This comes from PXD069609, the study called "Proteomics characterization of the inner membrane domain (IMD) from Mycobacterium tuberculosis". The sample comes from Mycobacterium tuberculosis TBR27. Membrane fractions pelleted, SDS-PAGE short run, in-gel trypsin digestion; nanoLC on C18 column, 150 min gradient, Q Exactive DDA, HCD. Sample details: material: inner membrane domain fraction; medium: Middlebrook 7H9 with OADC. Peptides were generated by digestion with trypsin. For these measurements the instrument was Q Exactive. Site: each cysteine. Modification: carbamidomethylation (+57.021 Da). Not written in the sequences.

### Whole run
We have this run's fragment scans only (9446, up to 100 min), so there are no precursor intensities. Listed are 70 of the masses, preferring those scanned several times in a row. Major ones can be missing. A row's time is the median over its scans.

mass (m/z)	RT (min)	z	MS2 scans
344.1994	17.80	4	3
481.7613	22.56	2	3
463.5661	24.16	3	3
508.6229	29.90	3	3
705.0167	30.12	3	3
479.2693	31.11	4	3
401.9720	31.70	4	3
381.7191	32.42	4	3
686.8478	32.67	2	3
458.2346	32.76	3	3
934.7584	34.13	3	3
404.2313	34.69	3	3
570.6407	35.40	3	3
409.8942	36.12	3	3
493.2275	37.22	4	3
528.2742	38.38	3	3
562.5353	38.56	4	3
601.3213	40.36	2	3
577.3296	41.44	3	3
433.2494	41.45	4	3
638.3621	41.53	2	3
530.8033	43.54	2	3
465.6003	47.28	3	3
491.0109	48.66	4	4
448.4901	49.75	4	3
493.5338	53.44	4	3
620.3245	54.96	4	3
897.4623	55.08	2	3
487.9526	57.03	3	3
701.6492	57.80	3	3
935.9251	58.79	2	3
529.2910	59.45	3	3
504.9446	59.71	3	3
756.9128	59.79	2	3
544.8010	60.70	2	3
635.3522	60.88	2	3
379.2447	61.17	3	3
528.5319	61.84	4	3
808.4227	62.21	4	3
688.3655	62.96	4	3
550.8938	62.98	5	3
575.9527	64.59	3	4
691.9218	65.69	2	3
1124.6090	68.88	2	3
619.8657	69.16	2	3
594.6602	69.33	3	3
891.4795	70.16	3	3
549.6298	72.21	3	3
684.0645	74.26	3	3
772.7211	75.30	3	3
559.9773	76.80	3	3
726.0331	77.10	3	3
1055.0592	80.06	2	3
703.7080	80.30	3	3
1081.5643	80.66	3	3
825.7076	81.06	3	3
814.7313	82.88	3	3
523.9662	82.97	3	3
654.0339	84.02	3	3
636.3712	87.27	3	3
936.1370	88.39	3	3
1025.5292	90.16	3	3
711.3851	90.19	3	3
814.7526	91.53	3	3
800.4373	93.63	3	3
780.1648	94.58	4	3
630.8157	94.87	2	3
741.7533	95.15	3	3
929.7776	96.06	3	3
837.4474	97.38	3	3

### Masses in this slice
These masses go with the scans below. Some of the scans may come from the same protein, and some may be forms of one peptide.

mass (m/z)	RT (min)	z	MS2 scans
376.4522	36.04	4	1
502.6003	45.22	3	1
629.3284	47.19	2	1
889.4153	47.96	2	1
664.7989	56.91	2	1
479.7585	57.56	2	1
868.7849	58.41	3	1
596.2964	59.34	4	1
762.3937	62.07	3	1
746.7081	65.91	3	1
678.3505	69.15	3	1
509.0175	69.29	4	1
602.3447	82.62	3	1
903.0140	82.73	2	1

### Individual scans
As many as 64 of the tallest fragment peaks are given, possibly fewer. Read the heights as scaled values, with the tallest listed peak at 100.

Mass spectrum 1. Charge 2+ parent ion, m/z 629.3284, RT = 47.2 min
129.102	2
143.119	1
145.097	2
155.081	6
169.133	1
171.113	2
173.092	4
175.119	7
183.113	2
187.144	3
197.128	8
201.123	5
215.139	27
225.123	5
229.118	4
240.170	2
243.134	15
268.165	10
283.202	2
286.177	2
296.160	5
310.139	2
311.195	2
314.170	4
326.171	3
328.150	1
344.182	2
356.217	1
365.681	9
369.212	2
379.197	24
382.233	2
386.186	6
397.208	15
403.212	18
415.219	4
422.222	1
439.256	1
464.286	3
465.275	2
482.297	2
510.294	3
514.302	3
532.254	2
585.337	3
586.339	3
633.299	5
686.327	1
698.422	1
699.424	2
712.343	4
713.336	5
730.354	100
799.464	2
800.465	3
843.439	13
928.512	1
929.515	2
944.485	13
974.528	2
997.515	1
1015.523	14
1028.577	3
Leading candidate: ELATLPTEPMR [firm]
Protein: Esterase (lipO, A0A655I1V3)
Interpreted peaks: y(6)+ 730.354, a(2)+ 215.139, y(3)+ 403.212, b(2)+ 243.134, b(4)-H2O+ 397.208, y(9)+ 1015.523, y(7)+ 843.439, y(8)+ 944.485, y(6)++ 365.681, y(1)+ 175.119, y(3)-NH3+ 386.186, int(AT-H2O) 155.081, b(3)-H2O+ 296.160, b(2)-H2O+ 225.123, y(5)+ 633.299, b(3)+ 314.170, b(4)+ 415.219, int(AT) 173.092, y(6)-H2O+ 712.343, b(5)-H2O+ 510.294, y(4)+ 532.254, int(AT-CO) 145.097, int(PTE-H2O) 310.139, a(3)+ 286.177, y(7)++ 422.222, y(9)-H2O+ 997.515, int(PTE) 328.150
Probably mixed in: EVVETLAPIER [z=2] - b(2)+ 229.118, y(4)+ 514.302, y(5)+ 585.337, y(6)+ 698.422, y(7)+ 799.464, y(8)+ 928.512

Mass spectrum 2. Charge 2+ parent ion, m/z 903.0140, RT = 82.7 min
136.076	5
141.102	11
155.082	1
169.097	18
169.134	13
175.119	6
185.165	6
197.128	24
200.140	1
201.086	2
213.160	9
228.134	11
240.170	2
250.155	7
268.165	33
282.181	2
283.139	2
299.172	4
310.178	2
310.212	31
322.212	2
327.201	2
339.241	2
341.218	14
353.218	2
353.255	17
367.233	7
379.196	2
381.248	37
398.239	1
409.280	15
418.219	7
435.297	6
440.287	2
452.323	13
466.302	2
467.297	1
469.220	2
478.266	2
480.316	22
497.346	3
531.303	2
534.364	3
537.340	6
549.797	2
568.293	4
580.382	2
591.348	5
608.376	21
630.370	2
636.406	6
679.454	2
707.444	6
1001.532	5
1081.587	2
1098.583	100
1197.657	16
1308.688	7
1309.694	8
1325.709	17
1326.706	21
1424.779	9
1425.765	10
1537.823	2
Leading candidate: APVLVQVPGGAWVLGWR [firm]
Protein: Esterase (lipO, A0A655I1V3)
Interpreted peaks: y(10)+ 1098.583, b(4)+ 381.248, b(3)+ 268.165, int(PVL) 310.212, int(PV) 197.128, b(5)+ 480.316, y(12)+ 13C 1326.706, b(6)+ 608.376, b(2)+ 169.097, a(4)+ 353.255, y(12)+ 1325.709, y(11)+ 1197.657, int(PVLV) 409.280, int(LVQ) 341.218, int(PV-CO) 169.134, a(5)+ 452.323, int(VQ) 228.134, a(2)+ 141.102, y(13)+ 13C 1425.765, y(13)+ 1424.779, int(VL) 213.160, y(12)-NH3+ 13C 1309.694, y(12)-NH3+ 1308.688, b(3)-H2O+ 250.155, y(3)+ 418.219, y(1)+ 175.119, int(PVLVQ) 537.340, int(VL-CO) 185.165, b(7)+ 707.444, int(PVLVQV) 636.406, y(9)+ 1001.532, b(6)-NH3+ 591.348, int(PGGAWV) 568.293, a(7)+ 679.454, a(3)+ 240.170, a(6)+ 580.382, int(VLVQ) 440.287, int(VQV) 327.201, int(PGGA) 283.139, y(5)+ 630.370, int(PGGAW) 469.220, y(10)++ 549.797, y(4)+ 531.303, int(VQ-CO) 200.140, int(PG) 155.082

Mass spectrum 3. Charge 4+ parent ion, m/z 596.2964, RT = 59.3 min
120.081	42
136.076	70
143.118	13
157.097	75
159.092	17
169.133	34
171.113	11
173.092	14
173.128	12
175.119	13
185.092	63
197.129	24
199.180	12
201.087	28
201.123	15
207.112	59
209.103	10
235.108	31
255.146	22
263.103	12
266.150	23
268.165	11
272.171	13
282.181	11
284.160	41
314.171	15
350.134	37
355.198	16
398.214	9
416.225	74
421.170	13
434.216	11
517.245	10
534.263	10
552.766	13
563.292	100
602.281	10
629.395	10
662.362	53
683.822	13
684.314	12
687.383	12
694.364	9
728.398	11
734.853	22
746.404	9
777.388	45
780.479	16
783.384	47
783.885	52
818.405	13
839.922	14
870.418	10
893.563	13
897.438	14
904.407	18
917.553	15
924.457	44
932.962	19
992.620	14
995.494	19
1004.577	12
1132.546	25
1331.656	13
Leading candidate: SPVAYADLPHAQHAFDVFGSPR [firm]
Protein: Esterase (lipO, A0A655I1V3)
Interpreted peaks: y(5)+ 563.292, a(2)+ 157.097, y(4)+ 416.225, immonium Y 136.076, b(2)+ 185.092, int(AY-CO) 207.112, y(6)+ 662.362, y(14)++ 13C 783.885, y(14)++ 783.384, y(7)+ 777.388, y(8)+ 924.457, immonium F 120.081, b(3)+ 284.160, int(YAD) 350.134, int(PV-CO) 169.133, int(AY) 235.108, y(10)+ 1132.546, int(PV) 197.129, b(3)-H2O+ 266.150, y(2)-NH3+ 255.146, y(13)++ 734.853, y(9)+ 995.494, y(17)++ 932.962, b(4)+ 355.198, y(16)++ 897.438, y(15)++ 839.922, int(AYAD) 421.170, y(1)+ 175.119, y(2)+ 272.171, int(VA-CO) 143.118, y(12)+ 1331.656, int(FD) 263.103, int(PVA) 268.165, int(VA) 171.113, int(PHAQ) 434.216, int(HA) 209.103, y(4)-H2O+ 398.214

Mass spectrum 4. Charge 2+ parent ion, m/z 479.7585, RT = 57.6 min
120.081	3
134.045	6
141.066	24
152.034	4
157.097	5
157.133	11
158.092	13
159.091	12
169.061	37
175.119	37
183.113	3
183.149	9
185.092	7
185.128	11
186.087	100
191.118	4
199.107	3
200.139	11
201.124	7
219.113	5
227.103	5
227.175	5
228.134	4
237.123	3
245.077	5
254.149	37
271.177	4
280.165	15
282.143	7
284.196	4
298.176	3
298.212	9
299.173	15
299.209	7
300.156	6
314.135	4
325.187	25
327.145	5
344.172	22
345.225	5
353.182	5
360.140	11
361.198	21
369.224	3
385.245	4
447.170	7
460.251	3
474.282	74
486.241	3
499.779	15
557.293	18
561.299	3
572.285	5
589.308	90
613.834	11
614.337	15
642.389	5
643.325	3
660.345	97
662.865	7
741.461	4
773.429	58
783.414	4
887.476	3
Leading candidate: ANLADIWR [firm]
Protein: Esterase (lipO, A0A655I1V3)
Interpreted peaks: b(2)+ 186.087, y(5)+ 660.345, y(4)+ 589.308, y(3)+ 474.282, y(6)+ 773.429, y(1)+ 175.119, b(2)-NH3+ 169.061, y(2)-NH3+ 344.172, y(2)+ 361.198, b(3)+ 299.173, a(2)+ 158.092, immonium W 159.091, int(LA-CO) 157.133, int(NL-CO) 200.139, int(LA) 185.128, b(3)-NH3+ 282.143, int(LAD) 300.156, y(4)-NH3+ 572.285, b(4)-NH3+ 353.182, int(NL) 228.134, a(3)+ 271.177, y(5)-NH3+ 643.325, y(7)+ 887.476, int(ADIW) 486.241

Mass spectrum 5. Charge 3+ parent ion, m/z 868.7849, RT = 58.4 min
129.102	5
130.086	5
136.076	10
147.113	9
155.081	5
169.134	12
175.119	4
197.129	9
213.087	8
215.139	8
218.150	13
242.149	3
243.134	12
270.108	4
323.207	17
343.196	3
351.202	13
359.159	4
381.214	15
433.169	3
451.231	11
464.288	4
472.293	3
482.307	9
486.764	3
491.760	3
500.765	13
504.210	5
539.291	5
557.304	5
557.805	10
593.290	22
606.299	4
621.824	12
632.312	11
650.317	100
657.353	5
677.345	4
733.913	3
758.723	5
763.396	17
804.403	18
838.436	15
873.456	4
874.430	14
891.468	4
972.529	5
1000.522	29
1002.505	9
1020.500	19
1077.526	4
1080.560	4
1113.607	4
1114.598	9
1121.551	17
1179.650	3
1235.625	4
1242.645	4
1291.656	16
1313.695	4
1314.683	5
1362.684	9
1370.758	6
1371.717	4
Leading candidate: YRGATTPGPVLEAGLTEQLGPDYAK [firm]
Protein: Esterase (lipO, A0A655I1V3)
Interpreted peaks: b(6)+ 650.317, b(10)+ 1000.522, y(5)+ 593.290, y(9)+ 1020.500, b(8)+ 804.403, y(10)+ 1121.551, y(7)+ 763.396, y(12)+ 1291.656, y(3)+ 381.214, y(8)-NH3+ 874.430, b(10)++ 500.765, y(2)+ 218.150, int(PGPV) 351.202, int(PV-CO) 169.134, int(LE) 243.134, b(12)++ 621.824, b(6)-H2O+ 632.312, b(9)++ 451.231, immonium Y 136.076, y(13)+ 1362.684, y(1)+ 147.113, y(9)-H2O+ 1002.505, y(22)++ 1114.598, int(PV) 197.129, int(LT) 215.139, int(PD) 213.087, b(13)+ 13C 1314.683, b(11)++ 557.304, int(PG) 155.081, a(10)+ 972.529, b(13)++ 657.353, y(1)-NH3+ 130.086, y(1)-H2O+ 129.102, int(TEQ) 359.159, int(GPD) 270.108, int(PGPVL) 464.288, b(13)+ 1313.695, b(14)-NH3++ 677.345, y(8)+ 891.468, b(12)+ 1242.645, b(11)+ 1113.607, y(8)-H2O+ 873.456, b(10)-H2O++ 491.760, int(GPDY) 433.169, int(QL) 242.149, int(AGLT) 343.196

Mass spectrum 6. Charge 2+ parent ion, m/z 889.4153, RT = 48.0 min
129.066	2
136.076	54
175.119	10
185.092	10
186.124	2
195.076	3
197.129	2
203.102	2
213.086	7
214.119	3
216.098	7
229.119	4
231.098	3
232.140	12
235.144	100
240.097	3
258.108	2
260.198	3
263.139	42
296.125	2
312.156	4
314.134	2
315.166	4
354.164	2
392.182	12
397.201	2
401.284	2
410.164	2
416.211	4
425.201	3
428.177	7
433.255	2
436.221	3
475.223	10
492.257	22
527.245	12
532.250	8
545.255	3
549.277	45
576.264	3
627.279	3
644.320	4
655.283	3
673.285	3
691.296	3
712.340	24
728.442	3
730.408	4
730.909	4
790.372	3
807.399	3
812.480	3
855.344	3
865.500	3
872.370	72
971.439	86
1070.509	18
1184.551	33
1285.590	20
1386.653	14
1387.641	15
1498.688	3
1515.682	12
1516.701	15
Leading candidate: YVETTNVVCYGPYGR [firm]
Protein: Esterase (lipO, A0A655I1V3)
Interpreted peaks: a(2)+ 235.144, y(8)+ 971.439, y(7)+ 872.370, immonium Y 136.076, y(5)+ 549.277, b(2)+ 263.139, y(10)+ 1184.551, y(6)+ 712.340, y(4)+ 492.257, y(11)+ 1285.590, y(9)+ 1070.509, y(13)+ 13C 1516.701, y(12)+ 13C 1387.641, y(12)+ 1386.653, y(2)+ 232.140, b(3)+ 392.182, y(9)-NH3++ 527.245, y(13)+ 1515.682, y(1)+ 175.119, b(4)-H2O+ 475.223, int(TT-H2O) 185.092, y(5)-NH3+ 532.250, int(ET-H2O) 213.086, int(TN) 216.098, y(7)-NH3++ 428.177, int(TNV) 315.166, int(VE) 229.119, int(TTNV) 416.211, int(ET) 231.098, b(5)-H2O+ 576.264, b(6)-NH3+ 691.296, y(7)-NH3+ 855.344, int(NV) 214.119, int(NV-CO) 186.124, int(TT) 203.102

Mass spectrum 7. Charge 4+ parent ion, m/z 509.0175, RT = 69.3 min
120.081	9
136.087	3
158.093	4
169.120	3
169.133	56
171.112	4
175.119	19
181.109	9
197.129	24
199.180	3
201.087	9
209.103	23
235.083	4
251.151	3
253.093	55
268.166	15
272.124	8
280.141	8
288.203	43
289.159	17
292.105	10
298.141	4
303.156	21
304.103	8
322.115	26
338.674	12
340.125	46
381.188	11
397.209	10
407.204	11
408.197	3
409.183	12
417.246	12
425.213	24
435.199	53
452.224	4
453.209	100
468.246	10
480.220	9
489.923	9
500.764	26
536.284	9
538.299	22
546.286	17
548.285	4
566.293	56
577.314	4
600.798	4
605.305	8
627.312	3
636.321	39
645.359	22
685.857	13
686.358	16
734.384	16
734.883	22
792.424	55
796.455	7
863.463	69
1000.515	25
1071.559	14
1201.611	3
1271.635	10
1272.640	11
Leading candidate: HDSLIPVAEAHAFVEELR [firm]
Protein: Esterase (lipO, A0A655I1V3)
Interpreted peaks: b(4)+ 453.209, y(7)+ 863.463, int(PV-CO) 169.133, b(5)+ 566.293, b(2)+ 253.093, y(6)+ 792.424, b(4)-H2O+ 435.199, b(3)+ 340.125, y(2)+ 288.203, y(11)++ 636.321, b(3)-H2O+ 322.115, y(8)++ 500.764, y(8)+ 1000.515, a(4)+ 425.213, int(PV) 197.129, int(AH) 209.103, y(13)++ 13C 734.883, a(5)+ 538.299, y(5)+ 645.359, y(1)+ 175.119, y(4)+ 546.286, y(13)++ 734.384, y(12)++ 13C 686.358, int(PVA) 268.166, y(9)+ 1071.559, y(12)++ 685.857, y(3)+ 417.246, int(AEAH) 409.183, y(11)+ 13C 1272.640, int(PVAEA) 468.246, y(11)+ 1271.635, int(PVAE) 397.209, int(AE) 201.087, y(9)++ 536.284, immonium F 120.081, int(AH-CO) 181.109, y(13)+++ 489.923, int(AHA) 280.141, int(AEA) 272.124, int(PVAEAH) 605.305, int(VA) 171.112, b(2)-H2O+ 235.083, b(5)-H2O+ 548.285, y(1)-NH3+ 158.093, y(10)++ 600.798, y(11)-H2O++ 627.312

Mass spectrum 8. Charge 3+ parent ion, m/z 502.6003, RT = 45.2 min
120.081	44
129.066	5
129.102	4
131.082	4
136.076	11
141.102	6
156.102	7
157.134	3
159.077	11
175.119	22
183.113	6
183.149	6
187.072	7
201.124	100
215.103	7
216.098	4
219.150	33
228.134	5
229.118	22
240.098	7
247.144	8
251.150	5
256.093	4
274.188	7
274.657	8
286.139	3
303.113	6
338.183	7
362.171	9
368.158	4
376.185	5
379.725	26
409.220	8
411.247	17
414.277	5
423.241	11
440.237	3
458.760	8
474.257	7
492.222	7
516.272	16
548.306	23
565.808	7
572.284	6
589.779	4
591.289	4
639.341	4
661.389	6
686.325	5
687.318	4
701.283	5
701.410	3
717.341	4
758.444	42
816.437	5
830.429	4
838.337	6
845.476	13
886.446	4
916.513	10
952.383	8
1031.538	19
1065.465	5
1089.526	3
Leading candidate: DIFVDASPIHHVR [firm]
Protein: Esterase (lipO, A0A655I1V3)
Interpreted peaks: a(2)+ 201.124, immonium F 120.081, y(6)+ 758.444, int(FV-CO) 219.150, y(6)++ 379.725, y(4)+ 548.306, y(1)+ 175.119, b(2)+ 229.118, y(9)+ 1031.538, y(3)+ 411.247, y(9)++ 516.272, y(7)+ 845.476, int(AS) 159.077, y(7)++ 423.241, y(8)+ 916.513, int(FVD) 362.171, y(4)++ 274.657, int(FV) 247.144, y(8)++ 458.760, int(VD) 215.103, y(2)+ 274.188, int(DA) 187.072, y(10)++ 565.808, y(5)+ 661.389, int(IH) 251.150, b(3)+ 376.185, int(AS-CO) 131.082, y(11)++ 639.341, int(VDA) 286.139

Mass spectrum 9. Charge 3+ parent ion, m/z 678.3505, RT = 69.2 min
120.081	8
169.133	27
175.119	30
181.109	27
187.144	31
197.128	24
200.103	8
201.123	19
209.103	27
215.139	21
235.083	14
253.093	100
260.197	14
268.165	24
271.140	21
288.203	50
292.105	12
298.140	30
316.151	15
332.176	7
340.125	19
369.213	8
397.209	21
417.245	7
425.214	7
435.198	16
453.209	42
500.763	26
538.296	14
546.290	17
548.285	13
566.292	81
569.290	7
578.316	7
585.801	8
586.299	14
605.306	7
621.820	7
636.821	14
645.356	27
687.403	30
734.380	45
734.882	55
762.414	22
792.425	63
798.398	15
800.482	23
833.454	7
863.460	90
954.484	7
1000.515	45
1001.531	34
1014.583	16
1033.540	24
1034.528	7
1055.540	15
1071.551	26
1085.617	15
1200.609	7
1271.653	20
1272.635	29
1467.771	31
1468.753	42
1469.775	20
Same neutral mass as scan 7, at another charge and at about the same time. The peaks in common include that scan's y(4)+, y(5)+, y(6)+, y(7)+, y(8)+, y(8)++, y(9)+ and y(13)++.
Leading candidate: HDSLIPVAEAHAFVEELR [firm]
Protein: Esterase (lipO, A0A655I1V3)
Interpreted peaks: b(2)+ 253.093, y(7)+ 863.460, b(5)+ 566.292, y(6)+ 792.425, y(13)++ 13C 734.882, y(2)+ 288.203, y(8)+ 1000.515, y(13)++ 734.380, b(4)+ 453.209, y(13)+ 13C 1468.753, y(8)+ 13C 1001.531, y(13)+ 1467.771, y(1)+ 175.119, int(DSL-H2O) 298.140, int(PV-CO) 169.133, int(AH-CO) 181.109, y(5)+ 645.356, int(AH) 209.103, y(8)++ 500.763, y(9)+ 1071.551, b(10)+ 1033.540, int(PVA) 268.165, int(PV) 197.128, b(7)+ 762.414, int(PVAE) 397.209, y(13)+ 13C2 1469.775, int(SL) 201.123, b(3)+ 340.125, y(4)+ 546.290, b(4)-H2O+ 435.198, int(DSL) 316.151, b(2)-H2O+ 235.083, a(5)+ 538.296, b(5)-H2O+ 548.285, b(11)++ 585.801, immonium F 120.081, b(10)+ 13C 1034.528, b(6)++ 332.176, y(10)+ 1200.609, a(4)+ 425.214, int(PVAEAH) 605.306, b(8)+ 833.454, y(3)+ 417.245

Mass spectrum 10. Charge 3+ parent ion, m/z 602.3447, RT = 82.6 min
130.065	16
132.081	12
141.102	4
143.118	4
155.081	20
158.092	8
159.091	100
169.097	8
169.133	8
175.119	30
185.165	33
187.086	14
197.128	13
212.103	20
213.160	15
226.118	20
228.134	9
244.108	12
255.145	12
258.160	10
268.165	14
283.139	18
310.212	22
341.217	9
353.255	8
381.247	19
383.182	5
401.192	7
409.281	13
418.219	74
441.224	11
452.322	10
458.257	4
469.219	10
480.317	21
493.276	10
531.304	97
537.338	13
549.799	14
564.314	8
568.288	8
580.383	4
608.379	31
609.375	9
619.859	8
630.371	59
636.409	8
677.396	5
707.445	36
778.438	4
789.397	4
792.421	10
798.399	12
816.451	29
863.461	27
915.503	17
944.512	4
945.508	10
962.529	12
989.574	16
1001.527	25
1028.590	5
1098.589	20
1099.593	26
Same neutral mass as scan 2, in a different charge state and at about the same time. The peaks in common include that scan's b(7)+, y(1)+, y(3)+, y(4)+, y(5)+, y(9)+, y(10)+ and y(10)++.
Leading candidate: APVLVQVPGGAWVLGWR [firm]
Protein: Esterase (lipO, A0A655I1V3)
Interpreted peaks: immonium W 159.091, y(4)+ 531.304, y(3)+ 418.219, y(5)+ 630.371, b(7)+ 707.445, int(VL-CO) 185.165, b(6)+ 608.379, y(1)+ 175.119, y(6)+ 816.451, y(10)+ 13C 1099.593, y(9)+ 1001.527, int(PVL) 310.212, b(5)+ 480.317, y(10)+ 1098.589, int(PG) 155.081, int(PGG) 212.103, b(4)+ 381.247, int(PGGA) 283.139, b(11)+ 989.574, int(VL) 213.160, y(10)++ 549.799, b(3)+ 268.165, int(PVLV) 409.281, int(PV) 197.128, int(PVLVQ) 537.338, int(GW) 244.108, a(5)+ 452.322, int(PGGAW) 469.219, int(VQ) 228.134, int(LVQ) 341.217, b(6)+ 13C 609.375, int(PGGAWV) 568.288, b(2)+ 169.097, int(PV-CO) 169.133, int(PVLVQV) 636.409, y(1)-NH3+ 158.092, a(4)+ 353.255, y(3)-NH3+ 401.192, y(8)+ 944.512, a(6)+ 580.383, a(2)+ 141.102
Probably mixed in: ATAVADIAAQFK [z=2] - y(4)+ 493.276, y(5)+ 564.314, y(6)+ 677.396, y(7)+ 792.421, y(8)+ 863.461, y(9)+ 962.529

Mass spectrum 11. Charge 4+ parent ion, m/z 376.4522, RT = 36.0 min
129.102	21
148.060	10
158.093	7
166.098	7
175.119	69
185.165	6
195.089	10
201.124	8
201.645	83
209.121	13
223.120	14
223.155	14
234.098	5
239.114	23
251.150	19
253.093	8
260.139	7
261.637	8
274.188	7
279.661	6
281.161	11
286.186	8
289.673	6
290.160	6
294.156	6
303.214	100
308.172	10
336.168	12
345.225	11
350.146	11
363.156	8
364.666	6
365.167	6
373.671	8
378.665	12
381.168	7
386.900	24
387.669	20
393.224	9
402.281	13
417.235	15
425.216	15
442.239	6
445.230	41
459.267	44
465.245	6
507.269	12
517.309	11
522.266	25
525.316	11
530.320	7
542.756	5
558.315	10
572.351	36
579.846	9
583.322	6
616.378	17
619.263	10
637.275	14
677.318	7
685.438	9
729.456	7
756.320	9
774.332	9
Leading candidate: HTWPDHIVDVKR [firm]
Protein: Esterase (lipO, A0A655I1V3)
Interpreted peaks: y(2)+ 303.214, y(3)++ 201.645, y(1)+ 175.119, b(2)+ 239.114, b(6)++ 387.669, y(5)+ 616.378, b(5)+ 637.275, y(3)+ 402.281, b(6)-H2O++ 378.665, y(4)+ 517.309, int(PDH) 350.146, b(5)-H2O+ 619.263, b(6)-H2O+ 756.320, b(6)+ 774.332, y(2)-NH3+ 286.186, int(DH) 253.093, y(1)-NH3+ 158.093, int(PDHIVD) 677.318, y(6)+ 729.456, int(DHIV) 465.245
Probably mixed in: HLGHLLNAVR [z=3] - b(2)+ 251.150, y(2)+ 274.188, b(3)+ 308.172, y(3)+ 345.225, b(4)+ 445.230, y(4)+ 459.267, b(5)+ 558.315, y(5)+ 572.351, y(6)+ 685.438

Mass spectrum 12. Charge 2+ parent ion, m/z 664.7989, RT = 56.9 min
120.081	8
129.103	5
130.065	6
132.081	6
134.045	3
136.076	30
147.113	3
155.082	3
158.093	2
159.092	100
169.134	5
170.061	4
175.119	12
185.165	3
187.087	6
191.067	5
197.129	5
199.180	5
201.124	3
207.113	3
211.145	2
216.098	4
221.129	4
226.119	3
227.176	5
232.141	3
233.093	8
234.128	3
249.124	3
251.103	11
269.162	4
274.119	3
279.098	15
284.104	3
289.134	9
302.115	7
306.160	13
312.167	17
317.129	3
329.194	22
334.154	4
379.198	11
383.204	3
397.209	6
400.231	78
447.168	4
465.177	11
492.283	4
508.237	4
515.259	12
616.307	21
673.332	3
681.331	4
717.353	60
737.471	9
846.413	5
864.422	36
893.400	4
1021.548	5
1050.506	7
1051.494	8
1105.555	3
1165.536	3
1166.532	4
Leading candidate: YDWFTTDAPGR [firm]
Protein: Esterase (lipO, A0A655I1V3)
Interpreted peaks: immonium W 159.092, y(4)+ 400.231, y(7)+ 717.353, y(8)+ 864.422, immonium Y 136.076, y(3)+ 329.194, y(6)+ 616.307, y(3)-NH3+ 312.167, b(2)+ 279.098, int(WF-CO) 306.160, y(1)+ 175.119, y(5)+ 515.259, b(3)+ 465.177, a(2)+ 251.103, immonium F 120.081, y(9)+ 13C 1051.494, int(DW) 302.115, y(9)+ 1050.506, y(8)-H2O+ 846.413, int(WF) 334.154, y(10)+ 13C 1166.532, b(3)-H2O+ 447.168, y(10)+ 1165.536, int(DW-CO) 274.119, y(5)-H2O++ 249.124, y(4)-NH3+ 383.204, y(2)+ 232.141, int(PG) 155.082, int(APG) 226.119, y(1)-NH3+ 158.093

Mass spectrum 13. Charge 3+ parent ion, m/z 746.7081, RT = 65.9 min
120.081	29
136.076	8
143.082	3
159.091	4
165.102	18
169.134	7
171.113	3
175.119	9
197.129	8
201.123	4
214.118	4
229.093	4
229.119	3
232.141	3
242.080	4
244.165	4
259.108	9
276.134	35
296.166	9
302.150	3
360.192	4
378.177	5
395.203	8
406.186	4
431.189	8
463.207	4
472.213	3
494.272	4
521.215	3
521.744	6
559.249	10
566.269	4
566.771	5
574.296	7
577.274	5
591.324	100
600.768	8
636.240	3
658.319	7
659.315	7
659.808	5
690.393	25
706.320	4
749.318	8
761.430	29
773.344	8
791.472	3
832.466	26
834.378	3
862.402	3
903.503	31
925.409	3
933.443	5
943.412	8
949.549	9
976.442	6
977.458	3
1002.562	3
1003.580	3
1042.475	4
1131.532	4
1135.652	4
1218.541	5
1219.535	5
Leading candidate: FQPGFEQVDTSVAAAVPVYGR [firm]
Protein: Esterase (lipO, A0A655I1V3)
Interpreted peaks: y(5)+ 591.324, b(2)+ 276.134, y(9)+ 903.503, y(7)+ 761.430, immonium F 120.081, y(8)+ 832.466, y(6)+ 690.393, int(PGFEQ) 559.249, b(2)-NH3+ 259.108, y(5)++ 296.166, y(1)+ 175.119, int(PGFE) 431.189, immonium Y 136.076, int(VP) 197.129, y(3)+ 395.203, int(PGFEQV) 658.319, y(5)-NH3+ 574.296, int(VP-CO) 169.134, y(3)-NH3+ 378.177, b(11)-NH3+ 1219.535, b(8)+ 933.443, b(11)-H2O+ 1218.541, b(5)+ 577.274, int(AAA) 214.118, b(6)+ 706.320, int(PVY) 360.192, y(4)+ 494.272, int(AA) 143.082, y(2)+ 232.141, b(7)+ 834.378, int(PGF) 302.150, int(VA) 171.113

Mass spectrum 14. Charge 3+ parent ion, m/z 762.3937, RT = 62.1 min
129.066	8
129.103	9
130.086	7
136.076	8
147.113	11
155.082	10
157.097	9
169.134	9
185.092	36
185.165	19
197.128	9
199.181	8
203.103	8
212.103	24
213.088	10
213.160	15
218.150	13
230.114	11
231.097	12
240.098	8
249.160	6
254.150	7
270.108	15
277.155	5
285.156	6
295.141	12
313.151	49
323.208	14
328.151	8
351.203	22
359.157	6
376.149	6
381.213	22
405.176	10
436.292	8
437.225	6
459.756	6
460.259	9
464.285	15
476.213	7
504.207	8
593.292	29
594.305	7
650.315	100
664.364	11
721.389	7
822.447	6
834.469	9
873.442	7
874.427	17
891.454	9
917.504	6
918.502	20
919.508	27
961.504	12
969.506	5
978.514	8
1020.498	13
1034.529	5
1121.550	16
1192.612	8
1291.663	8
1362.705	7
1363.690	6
Compared with scan 5, the neutral mass is about 319.17 Da lighter. The peaks in common include scan 5's y(2)+, y(3)+, y(5)+, y(8)+, y(9)+, y(10)+, y(12)+ and y(13)+.
Leading candidate: GATTPGPVLEAGLTEQLGPDYAK [firm]
Protein: Esterase (lipO, A0A655I1V3)
Interpreted peaks: y(6)+ 650.315, b(4)-H2O+ 313.151, int(PD-CO) 185.092, y(5)+ 593.292, b(3)-H2O+ 212.103, y(3)+ 381.213, int(PGPV) 351.203, int(VL-CO) 185.165, y(8)-NH3+ 874.427, y(10)+ 1121.550, int(VL) 213.160, int(PGPVL) 464.285, int(GPD) 270.108, y(2)+ 218.150, y(9)+ 1020.498, int(TE) 231.097, y(1)+ 147.113, b(3)+ 230.114, int(PD) 213.088, int(PG) 155.082, int(PV-CO) 169.134, y(8)+ 891.454, y(1)-H2O+ 129.103, int(PV) 197.128, int(TT) 203.103, immonium Y 136.076, b(2)+ 129.066, y(12)+ 1291.663, y(8)-H2O+ 873.442, y(13)+ 1362.705, y(1)-NH3+ 130.086, int(GPV) 254.150, y(5)+ 13C 594.305, y(8)-H2O++ 437.225, int(TEQ) 359.157, y(13)+ 13C 1363.690, int(PDY) 376.149, y(19)-NH3++ 969.506

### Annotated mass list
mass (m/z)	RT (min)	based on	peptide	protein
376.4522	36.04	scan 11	HTWPDHIVDVKR	lipO
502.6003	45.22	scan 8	DIFVDASPIHHVR	lipO
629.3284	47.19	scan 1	ELATLPTEPMR	lipO
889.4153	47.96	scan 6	YVETTNVVCYGPYGR	lipO
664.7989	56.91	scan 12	YDWFTTDAPGR	lipO
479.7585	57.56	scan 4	ANLADIWR	lipO
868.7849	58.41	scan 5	YRGATTPGPVLEAGLTEQLGPDYAK	lipO
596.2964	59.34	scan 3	SPVAYADLPHAQHAFDVFGSPR	lipO
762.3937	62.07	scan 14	GATTPGPVLEAGLTEQLGPDYAK	lipO
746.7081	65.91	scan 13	FQPGFEQVDTSVAAAVPVYGR	lipO
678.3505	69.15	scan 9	HDSLIPVAEAHAFVEELR	lipO
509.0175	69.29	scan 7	HDSLIPVAEAHAFVEELR	lipO
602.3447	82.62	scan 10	APVLVQVPGGAWVLGWR	lipO
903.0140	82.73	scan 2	APVLVQVPGGAWVLGWR	lipO

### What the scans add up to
- Scans 1, 2, 3, 4, 5, 6, 7, 8, 9, 10, 11, 12, 13 and 14: 12 peptides of Esterase (lipO, A0A655I1V3). These scans cover residues 94-129, 146-168, 178-194, 223-234, 277-308, 329-341, 354-371 and 376-397 of its 420 residues.